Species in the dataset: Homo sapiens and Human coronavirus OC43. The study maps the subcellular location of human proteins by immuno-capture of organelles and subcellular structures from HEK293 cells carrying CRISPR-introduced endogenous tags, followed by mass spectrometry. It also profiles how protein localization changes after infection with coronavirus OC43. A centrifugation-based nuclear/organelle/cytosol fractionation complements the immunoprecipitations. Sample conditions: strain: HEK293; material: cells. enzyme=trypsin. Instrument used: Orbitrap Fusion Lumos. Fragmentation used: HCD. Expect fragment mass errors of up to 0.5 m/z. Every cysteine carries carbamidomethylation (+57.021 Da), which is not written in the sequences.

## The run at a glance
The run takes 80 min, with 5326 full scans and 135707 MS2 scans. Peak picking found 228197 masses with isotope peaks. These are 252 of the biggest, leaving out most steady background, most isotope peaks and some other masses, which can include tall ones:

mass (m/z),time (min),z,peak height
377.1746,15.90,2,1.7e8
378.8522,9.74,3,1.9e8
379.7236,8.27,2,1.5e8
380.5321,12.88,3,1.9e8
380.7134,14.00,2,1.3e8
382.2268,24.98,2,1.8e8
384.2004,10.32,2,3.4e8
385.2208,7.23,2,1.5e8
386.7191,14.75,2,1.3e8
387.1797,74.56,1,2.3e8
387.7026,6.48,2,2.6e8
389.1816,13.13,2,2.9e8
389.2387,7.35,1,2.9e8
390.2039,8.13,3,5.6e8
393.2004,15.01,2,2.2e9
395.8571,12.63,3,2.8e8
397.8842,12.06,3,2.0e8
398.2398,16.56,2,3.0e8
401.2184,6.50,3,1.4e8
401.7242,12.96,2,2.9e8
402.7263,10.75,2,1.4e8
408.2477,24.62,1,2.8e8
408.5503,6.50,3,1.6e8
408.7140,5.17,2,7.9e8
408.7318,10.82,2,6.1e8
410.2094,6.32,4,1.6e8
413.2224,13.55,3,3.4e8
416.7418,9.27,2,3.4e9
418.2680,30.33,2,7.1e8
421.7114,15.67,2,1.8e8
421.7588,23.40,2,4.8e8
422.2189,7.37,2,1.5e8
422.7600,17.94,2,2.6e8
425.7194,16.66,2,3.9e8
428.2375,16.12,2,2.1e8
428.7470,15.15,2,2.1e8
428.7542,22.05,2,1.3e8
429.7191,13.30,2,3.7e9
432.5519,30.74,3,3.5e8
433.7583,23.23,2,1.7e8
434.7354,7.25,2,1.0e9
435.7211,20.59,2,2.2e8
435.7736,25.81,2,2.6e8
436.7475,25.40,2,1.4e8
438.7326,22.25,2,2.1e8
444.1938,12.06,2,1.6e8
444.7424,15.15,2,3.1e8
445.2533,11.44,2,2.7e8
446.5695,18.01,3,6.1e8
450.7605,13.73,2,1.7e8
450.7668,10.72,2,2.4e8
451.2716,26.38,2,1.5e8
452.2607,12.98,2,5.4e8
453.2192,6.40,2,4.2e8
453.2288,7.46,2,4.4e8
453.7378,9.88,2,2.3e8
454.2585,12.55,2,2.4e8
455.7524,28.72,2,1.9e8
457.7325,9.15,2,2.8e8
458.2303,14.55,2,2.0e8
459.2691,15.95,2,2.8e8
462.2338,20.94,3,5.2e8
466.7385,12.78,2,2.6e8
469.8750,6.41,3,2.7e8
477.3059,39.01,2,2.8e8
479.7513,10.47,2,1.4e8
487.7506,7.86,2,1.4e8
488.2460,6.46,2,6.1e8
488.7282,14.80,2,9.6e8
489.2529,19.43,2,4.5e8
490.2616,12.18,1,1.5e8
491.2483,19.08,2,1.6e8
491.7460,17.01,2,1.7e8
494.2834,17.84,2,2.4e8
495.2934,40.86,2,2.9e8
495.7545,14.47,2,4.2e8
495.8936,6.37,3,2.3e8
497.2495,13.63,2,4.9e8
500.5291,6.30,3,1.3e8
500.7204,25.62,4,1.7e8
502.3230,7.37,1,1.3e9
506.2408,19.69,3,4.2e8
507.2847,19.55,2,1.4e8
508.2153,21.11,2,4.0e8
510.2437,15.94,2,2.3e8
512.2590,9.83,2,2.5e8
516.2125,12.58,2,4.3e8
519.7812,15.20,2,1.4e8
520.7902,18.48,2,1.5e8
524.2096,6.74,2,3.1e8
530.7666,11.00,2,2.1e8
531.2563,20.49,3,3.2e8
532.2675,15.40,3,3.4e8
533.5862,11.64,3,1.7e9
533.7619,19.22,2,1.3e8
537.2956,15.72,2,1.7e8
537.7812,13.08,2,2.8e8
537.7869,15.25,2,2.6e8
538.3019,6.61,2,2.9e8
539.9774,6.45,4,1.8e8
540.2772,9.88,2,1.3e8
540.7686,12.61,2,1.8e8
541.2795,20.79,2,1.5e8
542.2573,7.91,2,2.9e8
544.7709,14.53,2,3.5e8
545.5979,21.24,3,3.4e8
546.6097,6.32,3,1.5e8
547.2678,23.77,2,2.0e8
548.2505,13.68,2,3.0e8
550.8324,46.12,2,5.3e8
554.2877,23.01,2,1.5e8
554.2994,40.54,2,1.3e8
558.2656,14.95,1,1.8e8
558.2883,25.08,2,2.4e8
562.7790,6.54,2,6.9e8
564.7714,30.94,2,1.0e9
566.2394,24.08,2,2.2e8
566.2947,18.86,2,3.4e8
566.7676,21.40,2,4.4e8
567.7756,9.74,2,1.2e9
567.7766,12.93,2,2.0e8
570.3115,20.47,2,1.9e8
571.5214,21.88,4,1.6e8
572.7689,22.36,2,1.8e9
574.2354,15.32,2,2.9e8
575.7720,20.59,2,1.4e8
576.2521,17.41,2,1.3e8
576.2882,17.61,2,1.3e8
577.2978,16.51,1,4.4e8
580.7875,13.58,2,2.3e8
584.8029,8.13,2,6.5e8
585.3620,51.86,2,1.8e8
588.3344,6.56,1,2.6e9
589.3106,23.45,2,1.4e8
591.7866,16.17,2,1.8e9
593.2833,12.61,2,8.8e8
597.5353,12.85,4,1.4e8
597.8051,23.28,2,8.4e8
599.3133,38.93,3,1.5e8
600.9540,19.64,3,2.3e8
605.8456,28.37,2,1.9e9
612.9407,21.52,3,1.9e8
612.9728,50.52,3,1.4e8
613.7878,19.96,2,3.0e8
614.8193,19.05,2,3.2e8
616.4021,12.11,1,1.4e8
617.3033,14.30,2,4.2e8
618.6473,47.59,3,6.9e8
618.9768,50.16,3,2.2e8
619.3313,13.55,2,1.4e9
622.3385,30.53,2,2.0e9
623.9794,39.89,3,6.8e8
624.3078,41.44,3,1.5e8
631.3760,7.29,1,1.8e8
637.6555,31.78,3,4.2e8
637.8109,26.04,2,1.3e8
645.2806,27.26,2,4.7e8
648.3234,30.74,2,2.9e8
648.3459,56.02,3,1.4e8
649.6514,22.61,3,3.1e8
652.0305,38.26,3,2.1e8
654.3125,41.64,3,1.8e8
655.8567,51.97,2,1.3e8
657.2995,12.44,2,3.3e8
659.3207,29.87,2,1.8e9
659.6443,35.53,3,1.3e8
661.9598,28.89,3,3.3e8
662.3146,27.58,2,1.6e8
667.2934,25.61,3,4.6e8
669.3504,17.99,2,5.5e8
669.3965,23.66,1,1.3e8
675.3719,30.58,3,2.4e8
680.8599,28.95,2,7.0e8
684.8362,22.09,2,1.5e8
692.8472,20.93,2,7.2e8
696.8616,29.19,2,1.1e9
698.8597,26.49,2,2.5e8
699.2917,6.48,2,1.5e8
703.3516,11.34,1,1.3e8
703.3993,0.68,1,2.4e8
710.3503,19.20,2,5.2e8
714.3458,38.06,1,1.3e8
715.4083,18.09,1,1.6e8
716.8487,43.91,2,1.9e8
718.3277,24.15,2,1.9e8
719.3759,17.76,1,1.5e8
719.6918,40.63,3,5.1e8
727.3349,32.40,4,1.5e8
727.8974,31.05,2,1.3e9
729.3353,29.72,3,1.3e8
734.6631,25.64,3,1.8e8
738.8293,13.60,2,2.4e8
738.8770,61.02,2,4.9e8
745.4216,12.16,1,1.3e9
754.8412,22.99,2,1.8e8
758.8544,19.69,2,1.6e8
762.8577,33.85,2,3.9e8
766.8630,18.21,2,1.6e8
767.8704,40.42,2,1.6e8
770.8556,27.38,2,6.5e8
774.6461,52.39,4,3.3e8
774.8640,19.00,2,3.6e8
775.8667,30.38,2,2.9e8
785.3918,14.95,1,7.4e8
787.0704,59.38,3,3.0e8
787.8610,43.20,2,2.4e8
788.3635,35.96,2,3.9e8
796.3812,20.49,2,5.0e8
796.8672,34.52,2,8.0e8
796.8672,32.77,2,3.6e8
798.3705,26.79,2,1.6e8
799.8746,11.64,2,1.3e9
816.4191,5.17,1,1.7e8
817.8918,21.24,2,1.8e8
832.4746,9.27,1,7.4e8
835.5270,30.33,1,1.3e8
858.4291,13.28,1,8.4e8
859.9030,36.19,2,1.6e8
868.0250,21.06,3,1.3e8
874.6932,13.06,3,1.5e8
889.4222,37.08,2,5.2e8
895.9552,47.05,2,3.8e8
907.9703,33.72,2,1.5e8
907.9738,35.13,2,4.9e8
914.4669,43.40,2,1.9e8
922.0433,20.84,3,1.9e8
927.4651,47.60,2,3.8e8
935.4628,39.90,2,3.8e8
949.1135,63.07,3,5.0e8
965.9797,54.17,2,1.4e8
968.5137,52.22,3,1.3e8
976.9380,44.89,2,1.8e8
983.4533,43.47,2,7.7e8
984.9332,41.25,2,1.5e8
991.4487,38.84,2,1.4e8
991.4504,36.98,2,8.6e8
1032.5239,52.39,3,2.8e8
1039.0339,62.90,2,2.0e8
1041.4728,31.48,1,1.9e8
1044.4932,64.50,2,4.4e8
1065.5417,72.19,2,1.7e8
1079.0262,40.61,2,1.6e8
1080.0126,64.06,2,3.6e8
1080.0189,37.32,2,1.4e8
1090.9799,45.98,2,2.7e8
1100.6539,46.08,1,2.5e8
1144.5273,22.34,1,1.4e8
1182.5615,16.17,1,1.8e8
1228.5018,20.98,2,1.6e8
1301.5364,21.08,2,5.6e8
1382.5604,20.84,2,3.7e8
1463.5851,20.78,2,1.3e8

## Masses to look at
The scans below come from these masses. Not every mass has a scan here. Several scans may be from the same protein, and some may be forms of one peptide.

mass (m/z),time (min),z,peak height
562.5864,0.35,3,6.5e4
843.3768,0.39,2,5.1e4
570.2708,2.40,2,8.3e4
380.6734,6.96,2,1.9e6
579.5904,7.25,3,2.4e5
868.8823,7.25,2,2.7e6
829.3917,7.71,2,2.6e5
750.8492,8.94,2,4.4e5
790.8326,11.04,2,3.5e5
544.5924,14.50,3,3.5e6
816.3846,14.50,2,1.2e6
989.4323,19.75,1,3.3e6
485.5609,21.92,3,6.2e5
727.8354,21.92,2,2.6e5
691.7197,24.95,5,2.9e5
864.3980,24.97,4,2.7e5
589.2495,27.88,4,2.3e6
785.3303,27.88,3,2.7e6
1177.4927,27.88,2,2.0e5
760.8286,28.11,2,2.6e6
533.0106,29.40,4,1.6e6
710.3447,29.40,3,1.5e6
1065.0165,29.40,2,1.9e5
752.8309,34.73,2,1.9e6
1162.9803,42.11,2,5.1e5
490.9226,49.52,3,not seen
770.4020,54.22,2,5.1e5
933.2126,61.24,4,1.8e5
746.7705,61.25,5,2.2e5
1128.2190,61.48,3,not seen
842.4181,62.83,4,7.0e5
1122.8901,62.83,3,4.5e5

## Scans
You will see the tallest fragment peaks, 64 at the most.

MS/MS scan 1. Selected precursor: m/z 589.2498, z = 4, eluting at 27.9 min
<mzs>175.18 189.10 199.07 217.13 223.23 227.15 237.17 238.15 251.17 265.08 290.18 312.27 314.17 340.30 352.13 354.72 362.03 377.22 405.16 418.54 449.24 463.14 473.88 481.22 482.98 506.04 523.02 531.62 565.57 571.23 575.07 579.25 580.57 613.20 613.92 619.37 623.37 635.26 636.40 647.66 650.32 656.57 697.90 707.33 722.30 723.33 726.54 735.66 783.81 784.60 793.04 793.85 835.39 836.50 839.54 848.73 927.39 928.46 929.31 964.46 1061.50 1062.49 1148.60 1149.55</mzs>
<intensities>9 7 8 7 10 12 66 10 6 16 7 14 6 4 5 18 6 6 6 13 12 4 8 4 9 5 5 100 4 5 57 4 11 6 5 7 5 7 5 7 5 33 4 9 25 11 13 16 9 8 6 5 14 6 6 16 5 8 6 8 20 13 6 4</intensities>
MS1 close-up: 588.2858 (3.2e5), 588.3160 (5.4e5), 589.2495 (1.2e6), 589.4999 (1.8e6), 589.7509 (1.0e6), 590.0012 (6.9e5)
Matched peaks: y1 +R = 175.18, y2 +H = 312.27, y3 +H = 449.24, y4 +W = 635.26, y5 +S = 722.30, y6 +I = 835.39, y6^2+ = 418.54, y7 +E = 964.46, y7^2+ = 482.98, y8 +P = 1061.50, y8^2+ = 531.62, y9 +S = 1148.60, y9^2+ = 575.07, y10^2+ +Y = 656.57, y11^2+ +T = 707.33, y12^2+ +G = 735.66, y13^2+ +D = 793.04, b2 +TY = 265.08, b3 +S = 352.13, b4 +E = 481.22, y12-H2O^2+ = 726.54, y13-H2O^2+ = 783.81, y15-H2O^2+ = 928.46, b4-H2O = 463.14, a2 = 237.17, a5 = 613.20, y5 isotope = 723.33, y6 isotope = 836.50, y8 isotope = 1062.49, y9 isotope = 1149.55
Hits:
- TYSECEDGTYSPEISWHHR (confidence 0.99)
Protein: Phosphatidylserine synthase 1 (PTDSS1, P48651)

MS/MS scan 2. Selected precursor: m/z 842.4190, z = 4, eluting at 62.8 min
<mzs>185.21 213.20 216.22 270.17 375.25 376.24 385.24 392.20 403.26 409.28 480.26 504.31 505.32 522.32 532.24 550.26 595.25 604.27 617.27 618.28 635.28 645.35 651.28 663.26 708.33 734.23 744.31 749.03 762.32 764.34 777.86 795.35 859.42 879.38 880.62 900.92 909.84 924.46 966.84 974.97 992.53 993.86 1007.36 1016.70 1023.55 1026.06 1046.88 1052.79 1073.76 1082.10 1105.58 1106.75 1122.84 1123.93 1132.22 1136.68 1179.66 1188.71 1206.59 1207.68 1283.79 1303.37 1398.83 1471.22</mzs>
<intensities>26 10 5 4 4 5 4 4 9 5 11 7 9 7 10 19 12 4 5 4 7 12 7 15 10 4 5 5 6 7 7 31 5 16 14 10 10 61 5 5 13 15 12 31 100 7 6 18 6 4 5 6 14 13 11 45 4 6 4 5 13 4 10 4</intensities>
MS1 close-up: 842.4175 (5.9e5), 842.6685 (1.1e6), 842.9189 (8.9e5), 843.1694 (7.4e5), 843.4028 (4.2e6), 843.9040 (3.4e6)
Matched peaks: y3 +VEK = 375.25, y4 +E = 504.31, y5 +F = 651.28, y6 +L = 764.34, y7 +D = 879.38, y8 +L = 992.53, y10 +TL = 1206.59, y26^3+ = 1023.55, b2 +VI = 213.20, b12^2+ = 663.26, a2 = 185.21, a13 = 1398.83
Hits:
- VISQYLQSTHAPTHSDYTMTLLDLFEVEK (confidence 0.99)
Protein: Poly [ADP-ribose] polymerase 2 (PARP2, Q9UGN5)

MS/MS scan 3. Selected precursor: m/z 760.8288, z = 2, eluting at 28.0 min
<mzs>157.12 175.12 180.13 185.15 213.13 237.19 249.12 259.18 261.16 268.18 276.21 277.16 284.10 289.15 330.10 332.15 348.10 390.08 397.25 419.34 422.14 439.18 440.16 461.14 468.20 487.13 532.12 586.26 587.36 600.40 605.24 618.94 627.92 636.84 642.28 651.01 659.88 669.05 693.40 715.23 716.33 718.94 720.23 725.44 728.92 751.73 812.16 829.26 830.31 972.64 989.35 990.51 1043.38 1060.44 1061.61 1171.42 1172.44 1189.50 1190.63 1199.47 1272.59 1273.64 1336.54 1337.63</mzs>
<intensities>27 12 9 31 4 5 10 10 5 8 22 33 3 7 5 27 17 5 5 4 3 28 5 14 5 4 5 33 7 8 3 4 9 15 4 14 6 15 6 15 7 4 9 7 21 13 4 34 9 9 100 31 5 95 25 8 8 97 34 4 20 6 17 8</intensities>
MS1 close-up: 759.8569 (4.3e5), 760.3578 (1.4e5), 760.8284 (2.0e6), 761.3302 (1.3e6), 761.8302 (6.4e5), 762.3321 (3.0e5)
Matched peaks: y1 +R = 175.12, y2 +T = 276.21, y3 +Y = 439.18, y4 +F = 586.26, y5 +E = 715.23, y6 +N = 829.26, y7 +C = 989.35, y8 +A = 1060.44, y9 +E = 1189.50, y10 +M[+15.9949] = 1336.54, y10^2+ = 669.05, y11^2+ +L = 725.44, b2 +AL = 185.15, b3 +M[+15.9949] = 332.15, b4 +E = 461.14, b5 +A = 532.12, y2-NH3 = 259.18, y3-NH3 = 422.14, y8-NH3 = 1043.38, y9-H2O = 1171.42, y10-H2O^2+ = 659.88, a2 or y1-H2O = 157.12, precursor-H2O^2+ = 751.73, y3 isotope = 440.16, y4 isotope = 587.36, y5 isotope = 716.33, y6 isotope = 830.31, y7 isotope = 990.51, y8 isotope = 1061.61, y9 isotope = 1190.63, y10 isotope = 1337.63
Hits:
- ALM[+15.9949]EACNEFYTR (confidence 0.99)
Protein: Poly [ADP-ribose] polymerase 2 (PARP2, Q9UGN5)

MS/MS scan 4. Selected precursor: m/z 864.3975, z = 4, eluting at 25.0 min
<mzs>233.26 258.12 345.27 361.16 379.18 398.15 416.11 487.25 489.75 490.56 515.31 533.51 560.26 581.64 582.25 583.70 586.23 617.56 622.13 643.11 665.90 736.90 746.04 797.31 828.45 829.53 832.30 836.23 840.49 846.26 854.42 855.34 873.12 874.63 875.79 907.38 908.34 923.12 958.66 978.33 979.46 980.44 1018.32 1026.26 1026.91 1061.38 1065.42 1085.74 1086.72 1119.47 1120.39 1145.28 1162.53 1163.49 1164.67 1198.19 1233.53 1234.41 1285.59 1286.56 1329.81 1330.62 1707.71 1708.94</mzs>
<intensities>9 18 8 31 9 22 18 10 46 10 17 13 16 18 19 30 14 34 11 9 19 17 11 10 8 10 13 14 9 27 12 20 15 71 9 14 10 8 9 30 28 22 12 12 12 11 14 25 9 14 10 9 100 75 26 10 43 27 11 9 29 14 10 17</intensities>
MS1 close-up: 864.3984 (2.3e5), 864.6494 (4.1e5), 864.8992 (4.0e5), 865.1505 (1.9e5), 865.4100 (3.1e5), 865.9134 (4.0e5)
Matched peaks: y4 = 398.15, y6 +SH = 622.13, y10 = 978.33, y10^2+ = 489.75, y11 +S = 1065.42, y11^2+ = 533.51, y12 +P = 1162.53, y12^2+ = 581.64, y13 +A = 1233.53, y13^2+ = 617.56, y16^2+ +SAV = 746.04, y18^2+ +PC = 874.63, y22^2+ = 1085.74, y24^2+ +PQ = 1198.19, b3 +YSQ = 379.18, b8 = 836.23, b9^2+ +H = 487.25, b12 +SPQ = 1285.59, b16 = 1707.71, b16^2+ = 854.42, b19^2+ +PCS = 1026.91, b3-H2O = 361.16, y12 isotope = 1163.49, y13 isotope = 1234.41, b12 isotope = 1286.56
Hits:
- YSQPATSTHSPQPDPLPCSAVAPSPGSDSHHGGK (confidence 0.99)
Protein: Homeobox protein Hox-A5 (HOXA5, P20719)

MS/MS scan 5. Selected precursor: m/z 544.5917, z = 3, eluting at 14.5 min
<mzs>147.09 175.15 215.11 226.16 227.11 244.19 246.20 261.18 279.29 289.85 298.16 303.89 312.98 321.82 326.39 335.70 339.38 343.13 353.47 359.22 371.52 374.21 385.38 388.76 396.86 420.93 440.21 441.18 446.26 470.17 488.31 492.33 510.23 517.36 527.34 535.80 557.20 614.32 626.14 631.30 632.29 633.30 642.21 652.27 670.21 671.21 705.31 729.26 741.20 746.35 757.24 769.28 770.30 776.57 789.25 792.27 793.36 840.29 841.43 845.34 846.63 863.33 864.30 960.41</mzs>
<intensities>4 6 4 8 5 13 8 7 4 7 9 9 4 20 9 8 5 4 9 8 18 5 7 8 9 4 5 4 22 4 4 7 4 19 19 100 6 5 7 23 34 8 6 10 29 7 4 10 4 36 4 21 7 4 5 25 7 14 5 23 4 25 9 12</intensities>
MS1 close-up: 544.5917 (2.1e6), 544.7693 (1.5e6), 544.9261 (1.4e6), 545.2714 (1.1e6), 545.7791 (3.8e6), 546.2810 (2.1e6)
Matched peaks: y1 +K = 147.09, y2 +N = 261.18, y3 +L = 374.21, y4 +N = 488.31, y6 +SG = 632.29, y7 +C = 792.27, y7^2+ = 396.86, y8 +A = 863.33, b5 = 557.20, b6 +L = 670.21, b7 +V = 769.28, b8 +A = 840.29, y6-H2O = 614.32, y8-H2O = 845.34, b6-H2O = 652.27, y6 isotope = 633.30, b6 isotope = 671.21, b7 isotope = 770.30, y7 isotope = 793.36, b8 isotope = 841.43, y8 isotope = 864.30
Hits:
- M[+15.9949]GQHSLVACSGNLNK (confidence 0.99)
Protein: Poly [ADP-ribose] polymerase 2 (PARP2, Q9UGN5)

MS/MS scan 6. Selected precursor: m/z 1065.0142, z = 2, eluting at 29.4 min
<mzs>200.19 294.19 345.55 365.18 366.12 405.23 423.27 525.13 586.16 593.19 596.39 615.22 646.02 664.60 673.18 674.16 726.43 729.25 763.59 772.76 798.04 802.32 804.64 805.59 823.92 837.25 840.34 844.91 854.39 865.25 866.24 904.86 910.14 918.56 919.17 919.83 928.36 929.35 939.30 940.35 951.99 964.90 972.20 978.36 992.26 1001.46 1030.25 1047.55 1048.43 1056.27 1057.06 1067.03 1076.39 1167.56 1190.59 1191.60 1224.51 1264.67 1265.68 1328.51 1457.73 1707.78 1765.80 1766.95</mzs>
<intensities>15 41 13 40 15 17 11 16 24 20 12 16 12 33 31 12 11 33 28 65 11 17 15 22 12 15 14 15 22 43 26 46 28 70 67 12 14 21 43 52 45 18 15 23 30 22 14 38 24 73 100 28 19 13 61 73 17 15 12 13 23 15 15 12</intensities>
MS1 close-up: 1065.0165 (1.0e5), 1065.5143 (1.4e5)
Matched peaks: y2 +FK = 294.19, y3 +E = 423.27, y4 +Y = 586.16, y5 +S = 673.18, y6 +E = 802.32, y7 +H = 939.30, y9 +LD = 1167.56, y10 +P = 1264.67, b3 +NLH = 365.18, b4 +C = 525.13, b7 +ALR = 865.25, b10 +PLD = 1190.59, b11^2+ +H = 664.60, b15^2+ = 918.56, y3-H2O = 405.23, a2 = 200.19, a7 = 837.25, precursor-H2O^2+ = 1056.27, y5 isotope = 674.16, b7 isotope = 866.24, y10 isotope = 1265.68
Hits:
- NLHCALRPLDHESYEFK (confidence 0.99)
Protein: Poly [ADP-ribose] polymerase 2 (PARP2, Q9UGN5)

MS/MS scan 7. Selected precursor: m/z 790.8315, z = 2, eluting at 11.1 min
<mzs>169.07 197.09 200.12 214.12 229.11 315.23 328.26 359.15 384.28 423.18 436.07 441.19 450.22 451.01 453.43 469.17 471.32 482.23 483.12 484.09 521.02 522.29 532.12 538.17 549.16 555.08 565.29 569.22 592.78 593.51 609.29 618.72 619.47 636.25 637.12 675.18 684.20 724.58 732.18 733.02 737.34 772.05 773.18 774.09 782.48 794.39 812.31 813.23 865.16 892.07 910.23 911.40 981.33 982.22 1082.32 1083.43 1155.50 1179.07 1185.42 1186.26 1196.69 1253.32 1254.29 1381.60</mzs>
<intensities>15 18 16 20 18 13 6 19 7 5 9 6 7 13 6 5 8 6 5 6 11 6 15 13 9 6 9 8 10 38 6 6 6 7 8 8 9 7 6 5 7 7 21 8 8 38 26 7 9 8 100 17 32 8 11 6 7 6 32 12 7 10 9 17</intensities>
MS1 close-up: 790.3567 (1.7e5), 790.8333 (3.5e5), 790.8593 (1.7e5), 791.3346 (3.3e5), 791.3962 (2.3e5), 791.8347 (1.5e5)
Matched peaks: y3 +PAK = 315.23, y5 +SS[+79.9663] = 569.22, y6 +D = 684.20, y8 +PE = 910.23, y9 +A = 981.33, y10 +T = 1082.32, y12 +GN = 1253.32, b2 +VN = 214.12, b3 +N = 328.26, y2-H2O = 200.12, y4-H3PO4 = 384.28, y8-H3PO4 = 812.31, y12-H3PO4 = 1155.50, y13-H2O^2+ = 675.18, y14-H2O^2+ = 732.18, b2-NH3 = 197.09, y8 isotope = 911.40, y9 isotope = 982.22, y10 isotope = 1083.43, y12 isotope = 1254.29
Hits:
- VNNGNTAPEDSS[+79.9663]PAK (confidence 0.85)
- VNNGNTAPEDS[+79.9663]SPAK (confidence 0.10)
The site of the modification is ambiguous.
Protein: Poly [ADP-ribose] polymerase 2 (PARP2, Q9UGN5)

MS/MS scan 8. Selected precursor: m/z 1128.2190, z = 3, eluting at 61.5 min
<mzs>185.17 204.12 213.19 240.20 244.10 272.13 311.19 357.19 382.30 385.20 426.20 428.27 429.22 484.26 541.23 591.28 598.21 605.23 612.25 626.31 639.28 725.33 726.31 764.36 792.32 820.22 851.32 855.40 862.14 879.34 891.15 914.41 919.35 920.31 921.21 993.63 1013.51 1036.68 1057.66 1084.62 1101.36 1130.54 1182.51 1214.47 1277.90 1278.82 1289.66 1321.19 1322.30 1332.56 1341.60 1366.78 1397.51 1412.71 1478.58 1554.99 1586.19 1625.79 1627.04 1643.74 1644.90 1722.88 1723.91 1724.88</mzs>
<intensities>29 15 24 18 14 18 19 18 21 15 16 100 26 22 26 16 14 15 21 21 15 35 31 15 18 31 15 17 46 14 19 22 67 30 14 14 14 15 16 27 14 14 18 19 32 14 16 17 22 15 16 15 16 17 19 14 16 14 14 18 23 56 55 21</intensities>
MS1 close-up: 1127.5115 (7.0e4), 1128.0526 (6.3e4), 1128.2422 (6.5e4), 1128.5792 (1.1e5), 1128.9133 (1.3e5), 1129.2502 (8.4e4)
Relative to scan 2, this peptide measures about 15.99 Da heavier. Recurring here: that scan's b2, y6 and y7.
Matched peaks: y6 = 764.36, y7 +D = 879.34, y20^2+ = 1182.51, y22^3+ +ST = 851.32, y25^2+ +YLQ = 1478.58, y27^2+ +SQ = 1586.19, y27^3+ = 1057.66, b2 +VI = 213.19, b4 +SQ = 428.27, b5 +Y = 591.28, b8 +LQS = 919.35, b24^2+ = 1366.78, b27^3+ +FEV = 1036.68, y3-H2O = 357.19, b20-H2O^2+ = 1130.54, a2 = 185.17, a3 = 272.13, b4 isotope = 429.22, b8 isotope = 920.31
Hits:
- VISQYLQSTHAPTHSDYTM[+15.9949]TLLDLFEVEK (confidence 0.90)
Protein: Poly [ADP-ribose] polymerase 2 (PARP2, Q9UGN5)

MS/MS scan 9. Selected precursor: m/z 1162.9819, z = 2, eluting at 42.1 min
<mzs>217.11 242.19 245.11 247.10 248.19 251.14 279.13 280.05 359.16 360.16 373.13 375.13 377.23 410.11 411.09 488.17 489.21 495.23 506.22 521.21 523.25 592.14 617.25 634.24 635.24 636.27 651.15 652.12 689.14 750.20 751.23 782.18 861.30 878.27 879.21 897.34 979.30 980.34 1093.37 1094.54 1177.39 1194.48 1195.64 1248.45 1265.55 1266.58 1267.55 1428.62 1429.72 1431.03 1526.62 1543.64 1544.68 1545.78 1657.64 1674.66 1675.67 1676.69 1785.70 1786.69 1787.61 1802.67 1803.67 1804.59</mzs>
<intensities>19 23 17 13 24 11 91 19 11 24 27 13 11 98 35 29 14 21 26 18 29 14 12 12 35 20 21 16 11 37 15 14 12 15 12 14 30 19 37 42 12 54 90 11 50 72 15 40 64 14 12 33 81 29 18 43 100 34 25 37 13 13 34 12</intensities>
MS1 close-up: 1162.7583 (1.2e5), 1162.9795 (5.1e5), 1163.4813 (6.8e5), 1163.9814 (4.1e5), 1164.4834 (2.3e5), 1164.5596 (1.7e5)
Matched peaks: y2 +TK = 248.19, y3 +E = 377.23, y4 +E = 506.22, y5 +E = 635.24, y6 +D = 750.20, y7 +Q = 878.27, y8 +T = 979.30, y9 +N = 1093.37, y10 +T = 1194.48, y11 +A = 1265.55, y12 +Y = 1428.62, y13 +D = 1543.64, y14 +M = 1674.66, y15 +Q = 1802.67, b2 +YD = 279.13, b3 +M = 410.11, b4 +L = 523.25, b5 +Q = 651.15, b6 +M = 782.18, b7 +D = 897.34, y3-H2O = 359.16, y3-NH3 = 360.16, y4-H2O = 488.17, y5-H2O = 617.25, y7-NH3 = 861.30, y10-NH3 = 1177.39, y11-NH3 = 1248.45, y13-NH3 = 1526.62, y14-NH3 = 1657.64, y15-NH3 = 1785.70, b5-NH3 = 634.24, a2 = 251.14, a4 = 495.23, b3 isotope = 411.09, y6 isotope = 751.23, y8 isotope = 980.34
Hits:
- YDMLQMDYATNTQDEEETK (confidence 0.99)
Protein: Poly [ADP-ribose] polymerase 2 (PARP2, Q9UGN5)

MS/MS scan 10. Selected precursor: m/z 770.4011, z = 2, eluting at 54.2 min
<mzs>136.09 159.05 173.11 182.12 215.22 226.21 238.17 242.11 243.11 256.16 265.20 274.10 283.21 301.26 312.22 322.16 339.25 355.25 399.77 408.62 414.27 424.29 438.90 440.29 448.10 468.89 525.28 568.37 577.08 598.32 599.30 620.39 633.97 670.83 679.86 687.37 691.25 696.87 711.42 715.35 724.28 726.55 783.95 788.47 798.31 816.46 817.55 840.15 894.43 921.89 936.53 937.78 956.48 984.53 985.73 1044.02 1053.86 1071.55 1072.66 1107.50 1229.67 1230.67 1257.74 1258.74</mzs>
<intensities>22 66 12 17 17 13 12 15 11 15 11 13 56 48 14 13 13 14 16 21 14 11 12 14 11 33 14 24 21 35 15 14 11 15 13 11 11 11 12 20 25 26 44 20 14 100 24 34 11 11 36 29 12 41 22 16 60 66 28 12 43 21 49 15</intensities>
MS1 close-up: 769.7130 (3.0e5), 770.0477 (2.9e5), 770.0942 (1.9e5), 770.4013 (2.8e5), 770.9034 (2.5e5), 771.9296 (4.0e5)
Matched peaks: y1 +Y = 182.12, y2 +T = 283.21, y6 = 724.28, b4 = 440.29, b5 +Q = 568.37, b6 +F = 715.35, b7 +T = 816.46, b9 +PA = 984.53, b10 +S = 1071.55, b11 +W = 1257.74, b12^2+ +T = 679.86, a6 = 687.37, a7 = 788.47, immonium Y = 136.09, immonium W = 159.05, b7 isotope = 817.55, b9 isotope = 985.73, b10 isotope = 1072.66, b11 isotope = 1258.74
Hits:
- RAVLQFTPASWTY (confidence 0.99)
Protein: Phosphatidylserine synthase 1 (PTDSS1, P48651)

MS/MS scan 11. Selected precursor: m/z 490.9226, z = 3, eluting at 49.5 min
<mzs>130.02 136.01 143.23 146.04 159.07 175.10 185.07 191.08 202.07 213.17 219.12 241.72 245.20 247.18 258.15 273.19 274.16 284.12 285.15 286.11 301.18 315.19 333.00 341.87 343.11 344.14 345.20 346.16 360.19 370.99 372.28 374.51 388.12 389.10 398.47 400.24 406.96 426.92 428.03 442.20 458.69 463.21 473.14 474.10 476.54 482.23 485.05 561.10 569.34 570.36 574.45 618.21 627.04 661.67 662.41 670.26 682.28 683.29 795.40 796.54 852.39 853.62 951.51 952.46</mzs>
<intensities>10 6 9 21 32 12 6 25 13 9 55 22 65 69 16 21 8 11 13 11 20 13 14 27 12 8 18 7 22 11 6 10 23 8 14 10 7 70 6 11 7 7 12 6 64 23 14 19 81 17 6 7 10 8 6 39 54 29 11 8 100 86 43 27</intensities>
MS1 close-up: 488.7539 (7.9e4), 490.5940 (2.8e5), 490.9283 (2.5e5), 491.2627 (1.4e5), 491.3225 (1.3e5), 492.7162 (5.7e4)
Matched peaks: y1 +R = 175.10, y3 +GL = 345.20, y4 +H = 482.23, y4^2+ = 241.72, y6 +LS = 682.28, y6^2+ = 341.87, y7 +I = 795.40, y7^2+ = 398.47, y8 +G = 852.39, y8^2+ = 426.92, y9 +V = 951.51, y9^2+ = 476.54, y11^2+ +N[+0.9840]W = 627.04, y12^2+ +S = 670.26, b2 +MS = 219.12, a2 = 191.08, y5^2+ or y8^3+ = 285.15, y5 or y10^2+ = 569.34, precursor-H2O^3+ = 485.05, immonium W = 159.07, y6 isotope = 683.29, y9 isotope = 952.46
Hits:
- MSN[+0.9840]WVGILSHGLR (confidence 0.85)
Protein: Poly [ADP-ribose] polymerase 2 (PARP2, Q9UGN5)

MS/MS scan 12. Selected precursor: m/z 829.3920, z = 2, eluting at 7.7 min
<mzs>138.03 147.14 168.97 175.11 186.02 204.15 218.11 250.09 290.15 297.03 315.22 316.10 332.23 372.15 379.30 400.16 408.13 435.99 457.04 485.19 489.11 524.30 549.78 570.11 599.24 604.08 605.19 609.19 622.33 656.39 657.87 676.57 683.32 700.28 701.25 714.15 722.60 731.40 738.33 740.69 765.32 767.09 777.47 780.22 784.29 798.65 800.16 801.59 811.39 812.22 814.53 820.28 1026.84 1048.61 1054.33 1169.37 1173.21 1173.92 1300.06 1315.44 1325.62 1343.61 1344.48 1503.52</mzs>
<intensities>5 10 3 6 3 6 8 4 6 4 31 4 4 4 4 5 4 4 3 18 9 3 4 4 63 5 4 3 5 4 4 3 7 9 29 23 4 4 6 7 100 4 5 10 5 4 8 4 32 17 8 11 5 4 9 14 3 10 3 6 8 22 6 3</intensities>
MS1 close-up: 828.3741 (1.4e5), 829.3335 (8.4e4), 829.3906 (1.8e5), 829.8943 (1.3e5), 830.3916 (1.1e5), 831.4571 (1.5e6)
Matched peaks: y1 +K = 147.14, y2 +A = 218.11, y3 +P = 315.22, y5 +SS = 489.11, y6 +D = 604.08, b4 = 485.19, b6 +GN = 656.39, b10 = 1054.33, b11 +D = 1169.37, b13 +SS = 1343.61, y3-H2O = 297.03, b5-H2O = 524.30, b8-NH3 = 811.39, b13-H2O = 1325.62, precursor-H2O^2+ = 820.28, b8-NH3 isotope = 812.22, b13 isotope = 1344.48
Hits:
- RVNN[+0.9840]GNTAPEDSSPAK (confidence 0.80)
- RVN[+0.9840]NGNTAPEDSSPAK (confidence 0.10)
The site of the modification is ambiguous.
Protein: Poly [ADP-ribose] polymerase 2 (PARP2, Q9UGN5)

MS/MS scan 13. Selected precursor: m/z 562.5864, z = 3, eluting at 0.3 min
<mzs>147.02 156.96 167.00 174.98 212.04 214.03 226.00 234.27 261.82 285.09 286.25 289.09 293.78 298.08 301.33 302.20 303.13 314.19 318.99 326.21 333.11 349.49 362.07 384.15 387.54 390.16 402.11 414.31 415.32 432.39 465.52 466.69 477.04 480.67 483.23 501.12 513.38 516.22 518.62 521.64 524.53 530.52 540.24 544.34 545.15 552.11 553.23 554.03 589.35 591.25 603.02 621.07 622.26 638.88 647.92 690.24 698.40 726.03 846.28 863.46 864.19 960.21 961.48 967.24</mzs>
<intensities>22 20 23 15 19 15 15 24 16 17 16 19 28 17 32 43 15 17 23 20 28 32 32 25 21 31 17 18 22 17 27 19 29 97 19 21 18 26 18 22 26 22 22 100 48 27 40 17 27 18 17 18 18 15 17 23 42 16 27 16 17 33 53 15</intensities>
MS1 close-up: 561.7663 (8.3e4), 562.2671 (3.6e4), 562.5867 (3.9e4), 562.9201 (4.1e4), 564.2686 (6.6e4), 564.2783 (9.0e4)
Matched peaks: y1 +K = 147.02, y2 +S = 234.27, y4 +QD = 477.04, y5 +N = 591.25, y8 +NTG = 863.46, y8^2+ = 432.39, y9 +P = 960.21, y9^2+ = 480.67, y10^2+ +S = 524.53, b6 = 552.11, b4-H2O = 333.11
Hits:
- HGGVNSSSPNTGNQDSK (confidence 0.99)
Protein: Alpha-tubulin N-acetyltransferase 1 (ATAT1, Q5SQI0)

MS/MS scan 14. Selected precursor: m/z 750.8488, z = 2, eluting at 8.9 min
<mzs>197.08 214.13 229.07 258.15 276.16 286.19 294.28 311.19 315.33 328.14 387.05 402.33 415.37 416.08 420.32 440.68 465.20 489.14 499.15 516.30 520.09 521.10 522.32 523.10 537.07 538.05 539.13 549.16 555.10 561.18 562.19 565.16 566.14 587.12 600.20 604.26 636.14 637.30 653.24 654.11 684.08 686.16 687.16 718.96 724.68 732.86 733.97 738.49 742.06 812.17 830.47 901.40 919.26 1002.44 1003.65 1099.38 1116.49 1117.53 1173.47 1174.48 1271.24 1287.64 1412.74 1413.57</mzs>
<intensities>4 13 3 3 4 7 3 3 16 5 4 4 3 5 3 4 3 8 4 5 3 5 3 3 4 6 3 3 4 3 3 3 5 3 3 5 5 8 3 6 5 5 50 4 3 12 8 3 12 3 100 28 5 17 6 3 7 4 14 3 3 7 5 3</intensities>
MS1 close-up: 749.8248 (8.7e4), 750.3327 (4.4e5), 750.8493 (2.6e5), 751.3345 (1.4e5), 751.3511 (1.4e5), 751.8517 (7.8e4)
Relative to scan 7, the neutral mass is about 79.97 Da lighter. Recurring here: that scan's b2, b3 and y3. Shifted by that mass: that scan's y5 to 489.14, y6 to 604.26, y8 to 830.47, y9 to 901.40, y10 to 1002.44.
Matched peaks: y3 +PAK = 315.33, y4 +S = 402.33, y5 +S = 489.14, y6 +D = 604.26, y8 +PE = 830.47, y9 +A = 901.40, y10 +T = 1002.44, y11 +N = 1116.49, y12 +G = 1173.47, y13 +N = 1287.64, b2 +VN = 214.13, b3 +N = 328.14, b5 +GN = 499.15, b6 +T = 600.20, b2-NH3 = 197.08, b3-NH3 = 311.19, b7-H2O = 653.24, precursor-H2O^2+ = 742.06, y11 isotope = 1117.53, y12 isotope = 1174.48
Hits:
- VNNGNTAPEDSSPAK (confidence 0.99)
Protein: Poly [ADP-ribose] polymerase 2 (PARP2, Q9UGN5)

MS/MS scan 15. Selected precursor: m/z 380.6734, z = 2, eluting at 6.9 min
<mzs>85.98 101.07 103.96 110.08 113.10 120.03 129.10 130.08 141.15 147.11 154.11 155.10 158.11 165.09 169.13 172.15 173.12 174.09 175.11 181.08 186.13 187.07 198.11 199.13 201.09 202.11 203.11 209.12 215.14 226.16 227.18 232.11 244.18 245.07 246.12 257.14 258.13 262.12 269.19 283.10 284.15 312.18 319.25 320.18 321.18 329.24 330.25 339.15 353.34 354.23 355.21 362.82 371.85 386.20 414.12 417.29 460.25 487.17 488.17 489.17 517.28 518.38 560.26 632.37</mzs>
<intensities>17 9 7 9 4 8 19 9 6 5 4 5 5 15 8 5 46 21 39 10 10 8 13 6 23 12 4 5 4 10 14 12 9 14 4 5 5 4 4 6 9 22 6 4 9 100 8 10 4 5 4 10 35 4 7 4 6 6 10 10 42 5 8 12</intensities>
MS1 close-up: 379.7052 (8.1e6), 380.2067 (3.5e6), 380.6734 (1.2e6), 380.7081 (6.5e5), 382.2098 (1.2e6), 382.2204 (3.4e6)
Matched peaks: y1 +R = 175.11, y2 +G = 232.11, y3 +P = 329.24, y4 +M = 460.25, y5 +G = 517.28, y6 +D = 632.37, b2 +QD = 244.18, y1-NH3 = 158.11, y2-NH3 = 215.14, y3-NH3 = 312.18, b2-H2O = 226.16, b2-NH3 = 227.18, b3-H2O = 283.10, b3-NH3 = 284.15, b4-H2O = 414.12, a1 = 101.07, precursor-H2O^2+ = 371.85, y5 isotope = 518.38
Hits:
- QDGMPGR (confidence 0.99)
Protein: Poly [ADP-ribose] polymerase 2 (PARP2, Q9UGN5)

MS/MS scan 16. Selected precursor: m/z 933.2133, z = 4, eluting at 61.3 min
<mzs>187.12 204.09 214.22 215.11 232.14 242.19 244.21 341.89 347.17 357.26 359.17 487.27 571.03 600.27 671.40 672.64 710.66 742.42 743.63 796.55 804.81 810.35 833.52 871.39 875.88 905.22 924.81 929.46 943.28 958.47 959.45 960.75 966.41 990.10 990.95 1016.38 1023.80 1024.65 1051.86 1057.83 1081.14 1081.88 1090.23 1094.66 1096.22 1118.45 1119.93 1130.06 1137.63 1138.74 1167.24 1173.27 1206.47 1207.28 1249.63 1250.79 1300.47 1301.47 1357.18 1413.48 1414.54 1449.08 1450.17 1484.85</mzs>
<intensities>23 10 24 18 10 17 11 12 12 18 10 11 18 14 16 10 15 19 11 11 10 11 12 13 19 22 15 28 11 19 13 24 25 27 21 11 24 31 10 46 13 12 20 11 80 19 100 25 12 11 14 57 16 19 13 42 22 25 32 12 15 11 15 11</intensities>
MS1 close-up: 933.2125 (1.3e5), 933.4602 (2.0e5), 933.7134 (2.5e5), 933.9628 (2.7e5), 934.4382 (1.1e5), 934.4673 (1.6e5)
Matched peaks: y5^2+ = 341.89, y9^2+ = 571.03, y16^2+ = 960.75, y17^2+ +Q = 1024.65, y18^2+ +L = 1081.14, y19^2+ +L = 1137.63, y21^2+ +SH = 1249.63, y22^2+ +T = 1300.47, y24^2+ +LL = 1413.48, y25^2+ +A = 1449.08, y25^3+ = 966.41, y26^3+ +A = 990.10, y27^3+ +T = 1023.80, y2-H2O = 242.19, b3-H2O = 357.26, a2 = 187.12, a3 = 347.17, b9 or y23^3+ = 905.22, y20^2+ or y32^3+ = 1206.47
Hits:
- LTCADTTAALLTSHLLQSEIGDYDETLDREHLK (confidence 0.90)
Protein: FERM, ARHGEF and pleckstrin domain-containing protein 2 (FARP2, O94887)

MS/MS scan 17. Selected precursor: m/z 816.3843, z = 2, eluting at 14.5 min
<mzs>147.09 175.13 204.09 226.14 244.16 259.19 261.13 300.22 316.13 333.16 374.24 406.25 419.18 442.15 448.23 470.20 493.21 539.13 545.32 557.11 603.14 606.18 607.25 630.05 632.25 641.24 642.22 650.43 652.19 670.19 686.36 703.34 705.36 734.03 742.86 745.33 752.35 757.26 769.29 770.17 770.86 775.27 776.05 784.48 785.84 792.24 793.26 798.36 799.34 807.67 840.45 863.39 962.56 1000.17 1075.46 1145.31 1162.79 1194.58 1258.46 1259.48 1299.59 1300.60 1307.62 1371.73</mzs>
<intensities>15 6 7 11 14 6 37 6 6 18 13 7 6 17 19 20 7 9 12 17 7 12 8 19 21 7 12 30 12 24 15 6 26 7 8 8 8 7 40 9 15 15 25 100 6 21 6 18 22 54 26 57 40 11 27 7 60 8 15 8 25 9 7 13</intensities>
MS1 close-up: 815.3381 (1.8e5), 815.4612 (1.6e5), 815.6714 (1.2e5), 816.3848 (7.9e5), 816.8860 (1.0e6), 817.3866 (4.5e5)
The same neutral mass as scan 5, at another charge and at about the same time. The peaks in common include scan 5's b7, b8, y1, y2, y3, y6, y7 and y8.
Matched peaks: y1 +K = 147.09, y2 +N = 261.13, y3 +L = 374.24, y5 +GN = 545.32, y6 +S = 632.25, y7 +C = 792.24, y8 +A = 863.39, y9 +V = 962.56, y10 +L = 1075.46, y11 +S = 1162.79, y12 +H = 1299.59, y12^2+ = 650.43, y14^2+ +GQ = 742.86, b3 +M[+15.9949]GQ = 333.16, b4 +H = 470.20, b5 +S = 557.11, b6 +L = 670.19, b7 +V = 769.29, b8 +A = 840.45, b9 +C = 1000.17, b12 +SGN = 1258.46, b13 +L = 1371.73, b13^2+ = 686.36, y2-NH3 = 244.16, y7-NH3 = 775.27, y12-H2O^2+ = 641.24, y14-H2O^2+ = 734.03, b3-NH3 = 316.13, b5-H2O = 539.13, b6-H2O = 652.19, b7-NH3 = 752.35, a4 = 442.15, a6 = 642.22, precursor-H2O^2+ = 807.67, b7 isotope = 770.17, y7 isotope = 793.26, b12 isotope = 1259.48, y12 isotope = 1300.60
Hits:
- M[+15.9949]GQHSLVACSGNLNK (confidence 0.99)
Protein: Poly [ADP-ribose] polymerase 2 (PARP2, Q9UGN5)

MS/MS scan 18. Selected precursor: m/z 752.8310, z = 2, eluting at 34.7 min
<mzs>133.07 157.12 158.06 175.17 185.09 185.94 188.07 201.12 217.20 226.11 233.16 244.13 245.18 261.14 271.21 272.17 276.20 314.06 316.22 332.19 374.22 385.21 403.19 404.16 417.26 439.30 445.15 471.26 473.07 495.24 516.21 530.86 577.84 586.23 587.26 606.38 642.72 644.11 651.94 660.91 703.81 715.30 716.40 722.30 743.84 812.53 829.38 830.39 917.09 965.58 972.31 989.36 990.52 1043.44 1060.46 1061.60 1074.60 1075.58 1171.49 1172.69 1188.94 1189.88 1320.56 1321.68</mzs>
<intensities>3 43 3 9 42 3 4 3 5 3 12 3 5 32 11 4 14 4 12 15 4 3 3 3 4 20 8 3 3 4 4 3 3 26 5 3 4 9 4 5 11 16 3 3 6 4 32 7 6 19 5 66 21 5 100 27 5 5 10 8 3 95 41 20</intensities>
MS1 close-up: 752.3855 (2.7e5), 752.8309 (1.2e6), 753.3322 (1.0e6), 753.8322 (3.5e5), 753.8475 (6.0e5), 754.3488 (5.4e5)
Compared with scan 3, this peptide measures about 16.00 Da lighter. The peaks in common include scan 3's y1, y2, y3, y4, y5, y6, y7 and y8. Moved by the same mass, divided by the ion's charge: that scan's b3 to 316.22, b4 to 445.15, b5 to 516.21, y10 to 1320.56, y10^2+ to 660.91.
Matched peaks: y1 +R = 175.17, y2 +T = 276.20, y3 +Y = 439.30, y4 +F = 586.23, y5 +E = 715.30, y6 +N = 829.38, y7 +C = 989.36, y7^2+ = 495.24, y8 +A = 1060.46, y8^2+ = 530.86, y10 +ME = 1320.56, y10^2+ = 660.91, b2 +AL = 185.09, b3 +M = 316.22, b4 +E = 445.15, b5 +A = 516.21, y7-NH3 = 972.31, y8-NH3 = 1043.44, y9-H2O = 1171.49, a4 = 417.26, a2 or y1-H2O = 157.12, precursor-H2O^2+ = 743.84, y4 isotope = 587.26, y5 isotope = 716.40, y6 isotope = 830.39, y7 isotope = 990.52, y8 isotope = 1061.60, y9-H2O isotope = 1172.69, y10 isotope = 1321.68
Hits:
- ALMEACNEFYTR (confidence 0.99)
Protein: Poly [ADP-ribose] polymerase 2 (PARP2, Q9UGN5)

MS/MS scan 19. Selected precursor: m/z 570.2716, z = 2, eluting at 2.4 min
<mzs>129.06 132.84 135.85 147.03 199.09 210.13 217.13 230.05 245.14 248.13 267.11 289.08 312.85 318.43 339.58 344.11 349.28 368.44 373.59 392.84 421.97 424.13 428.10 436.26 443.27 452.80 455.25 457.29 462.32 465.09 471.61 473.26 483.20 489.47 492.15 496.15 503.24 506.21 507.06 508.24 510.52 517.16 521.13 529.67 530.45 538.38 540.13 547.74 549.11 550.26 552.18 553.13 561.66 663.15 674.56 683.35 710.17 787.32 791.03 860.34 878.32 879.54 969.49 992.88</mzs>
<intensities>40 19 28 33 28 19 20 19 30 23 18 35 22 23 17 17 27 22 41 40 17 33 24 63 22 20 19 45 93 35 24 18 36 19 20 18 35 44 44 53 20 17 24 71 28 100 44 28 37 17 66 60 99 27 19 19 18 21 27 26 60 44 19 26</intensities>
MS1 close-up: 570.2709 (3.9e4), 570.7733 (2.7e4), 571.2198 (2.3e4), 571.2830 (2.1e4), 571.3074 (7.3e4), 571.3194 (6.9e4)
Matched peaks: y1 +K = 147.03, y2 +T = 248.13, y4 +ST = 436.26, y5 +L = 549.11, y6 +N = 663.15, y8 +SQ = 878.32, y1-H2O = 129.06, y2-H2O = 230.05, y8-H2O = 860.34, b2-NH3 = 245.14, y5 isotope = 550.26
Hits:
- M[+15.9949]NSQNLSTTK (confidence 0.99)
Protein: WD repeat-containing protein 89 (WDR89, Q96FK6)

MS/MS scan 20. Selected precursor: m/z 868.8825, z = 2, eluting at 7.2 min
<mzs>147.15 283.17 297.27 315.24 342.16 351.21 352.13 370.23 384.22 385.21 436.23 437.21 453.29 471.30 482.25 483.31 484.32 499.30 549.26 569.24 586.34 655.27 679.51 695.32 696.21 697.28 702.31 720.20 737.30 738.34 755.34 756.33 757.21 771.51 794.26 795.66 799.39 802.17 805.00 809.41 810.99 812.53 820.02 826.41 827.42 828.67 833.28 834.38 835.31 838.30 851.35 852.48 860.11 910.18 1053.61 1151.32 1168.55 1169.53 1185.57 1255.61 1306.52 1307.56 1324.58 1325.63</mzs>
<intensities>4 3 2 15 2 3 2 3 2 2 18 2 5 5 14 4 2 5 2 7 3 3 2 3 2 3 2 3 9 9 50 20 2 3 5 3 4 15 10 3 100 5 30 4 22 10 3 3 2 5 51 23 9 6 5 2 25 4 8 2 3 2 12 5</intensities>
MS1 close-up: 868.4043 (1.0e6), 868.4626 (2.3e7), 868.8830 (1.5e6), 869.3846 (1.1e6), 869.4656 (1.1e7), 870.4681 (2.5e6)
Relative to scan 7, this peptide measures about 156.10 Da heavier. Recurring here: that scan's y3 and y5. Moved by the same mass: scan 7's b2 to 370.23 (b3 here).
Matched peaks: y1 +K = 147.15, y3 +PA = 315.24, y4 +S[+79.9663] = 482.25, y5 +S = 569.24, b3 +RVN = 370.23, b6 +NGN = 655.27, b8 +TA = 827.42, b10 +PE = 1053.61, b11 +D = 1168.55, b12 +S = 1255.61, y3-H2O = 297.27, y4-H3PO4 = 384.22, y5-H3PO4 = 471.30, y6-H3PO4 = 586.34, y8-H3PO4 = 812.53, b7-H2O = 738.34, b8-H2O = 809.41, b13-H3PO4 = 1324.58, a3 = 342.16, a8 = 799.39, precursor-H3PO4^2+ = 820.02, precursor-H2O^2+ = 860.11, y4 isotope = 483.31, b11 isotope = 1169.53, b13-H3PO4 isotope = 1325.63
Hits:
- RVNNGNTAPEDSS[+79.9663]PAK (confidence 0.95)
Protein: Poly [ADP-ribose] polymerase 2 (PARP2, Q9UGN5)

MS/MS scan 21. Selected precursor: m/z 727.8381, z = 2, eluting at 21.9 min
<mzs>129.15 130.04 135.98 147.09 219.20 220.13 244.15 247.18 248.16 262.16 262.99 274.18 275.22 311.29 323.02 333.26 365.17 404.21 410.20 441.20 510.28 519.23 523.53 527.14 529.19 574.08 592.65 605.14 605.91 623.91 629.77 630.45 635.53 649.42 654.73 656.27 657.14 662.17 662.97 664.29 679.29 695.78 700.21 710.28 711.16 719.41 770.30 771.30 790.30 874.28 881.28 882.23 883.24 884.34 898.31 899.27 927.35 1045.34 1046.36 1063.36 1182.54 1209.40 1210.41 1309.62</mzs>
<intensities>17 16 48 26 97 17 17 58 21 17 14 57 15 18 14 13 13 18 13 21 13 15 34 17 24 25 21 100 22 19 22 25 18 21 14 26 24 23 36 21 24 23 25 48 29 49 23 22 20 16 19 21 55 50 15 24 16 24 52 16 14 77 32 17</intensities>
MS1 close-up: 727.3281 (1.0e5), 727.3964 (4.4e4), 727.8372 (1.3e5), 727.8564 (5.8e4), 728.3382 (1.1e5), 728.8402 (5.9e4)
Matched peaks: y1 +K = 147.09, y2 +D = 262.16, y3 +A = 333.26, y4 +A = 404.21, y5 +D = 519.23, y6 +H = 656.27, y7 +N = 770.30, y8 +Q = 898.31, y9 +F = 1045.34, y9^2+ = 523.53, y10^2+ +Y = 605.14, b2 +FV = 247.18, b3 +Y = 410.20, y1-H2O = 129.15, y2-H2O = 244.15, y8-NH3 = 881.28, a2 = 219.20, a4 = 529.19, b11^2+ or y11^2+ = 654.73, immonium Y = 135.98
Hits:
- FVYFQNHDAADK (confidence 0.99)
Protein: Heterogeneous nuclear ribonucleoprotein A0 (HNRNPA0, Q13151)

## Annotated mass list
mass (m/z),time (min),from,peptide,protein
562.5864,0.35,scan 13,HGGVNSSSPNTGNQDSK,ATAT1
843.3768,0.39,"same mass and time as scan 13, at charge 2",HGGVNSSSPNTGNQDSK,ATAT1
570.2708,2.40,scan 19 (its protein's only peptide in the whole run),M[+15.9949]NSQNLSTTK,WDR89 (rests on one peptide)
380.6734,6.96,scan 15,QDGMPGR,PARP2
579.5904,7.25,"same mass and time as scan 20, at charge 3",RVNNGNTAPEDSS[+79.9663]PAK,PARP2
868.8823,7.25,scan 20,RVNNGNTAPEDSS[+79.9663]PAK,PARP2
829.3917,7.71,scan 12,RVNN[+0.9840]GNTAPEDSSPAK (site uncertain),PARP2
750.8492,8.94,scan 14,VNNGNTAPEDSSPAK,PARP2
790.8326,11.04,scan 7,VNNGNTAPEDSS[+79.9663]PAK (site uncertain),PARP2
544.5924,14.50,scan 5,M[+15.9949]GQHSLVACSGNLNK,PARP2
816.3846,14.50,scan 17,M[+15.9949]GQHSLVACSGNLNK,PARP2
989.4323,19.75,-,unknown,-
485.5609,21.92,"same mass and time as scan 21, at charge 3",FVYFQNHDAADK,HNRNPA0
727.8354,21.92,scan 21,FVYFQNHDAADK,HNRNPA0
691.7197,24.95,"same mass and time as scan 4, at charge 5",YSQPATSTHSPQPDPLPCSAVAPSPGSDSHHGGK,HOXA5
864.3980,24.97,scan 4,YSQPATSTHSPQPDPLPCSAVAPSPGSDSHHGGK,HOXA5
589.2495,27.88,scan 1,TYSECEDGTYSPEISWHHR,PTDSS1
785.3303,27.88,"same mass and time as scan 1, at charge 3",TYSECEDGTYSPEISWHHR,PTDSS1
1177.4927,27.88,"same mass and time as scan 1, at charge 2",TYSECEDGTYSPEISWHHR,PTDSS1
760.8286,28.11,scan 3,ALM[+15.9949]EACNEFYTR,PARP2
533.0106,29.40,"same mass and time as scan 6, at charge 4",NLHCALRPLDHESYEFK,PARP2
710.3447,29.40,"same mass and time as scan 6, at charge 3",NLHCALRPLDHESYEFK,PARP2
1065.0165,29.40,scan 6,NLHCALRPLDHESYEFK,PARP2
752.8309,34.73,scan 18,ALMEACNEFYTR,PARP2
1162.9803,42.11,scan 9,YDMLQMDYATNTQDEEETK,PARP2
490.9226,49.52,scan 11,MSN[+0.9840]WVGILSHGLR,PARP2
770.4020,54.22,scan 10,RAVLQFTPASWTY,PTDSS1
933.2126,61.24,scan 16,LTCADTTAALLTSHLLQSEIGDYDETLDREHLK,FARP2
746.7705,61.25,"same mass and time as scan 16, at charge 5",LTCADTTAALLTSHLLQSEIGDYDETLDREHLK,FARP2
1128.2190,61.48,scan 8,VISQYLQSTHAPTHSDYTM[+15.9949]TLLDLFEVEK,PARP2
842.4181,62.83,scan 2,VISQYLQSTHAPTHSDYTMTLLDLFEVEK,PARP2
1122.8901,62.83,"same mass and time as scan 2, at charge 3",VISQYLQSTHAPTHSDYTMTLLDLFEVEK,PARP2

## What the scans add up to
- Scans 1 and 10: 2 peptides of Phosphatidylserine synthase 1 (PTDSS1, P48651). These scans cover residues 262-274 and 415-433 of its 473 residues.
- Scans 2, 3, 5, 6, 7, 8, 9, 11, 12, 14, 15, 17, 18 and 20: 9 peptides of Poly [ADP-ribose] polymerase 2 (PARP2, Q9UGN5). These scans cover residues 22-37, 66-72, 157-171, 201-219, 297-308, 364-409 and 432-444 of its 583 residues.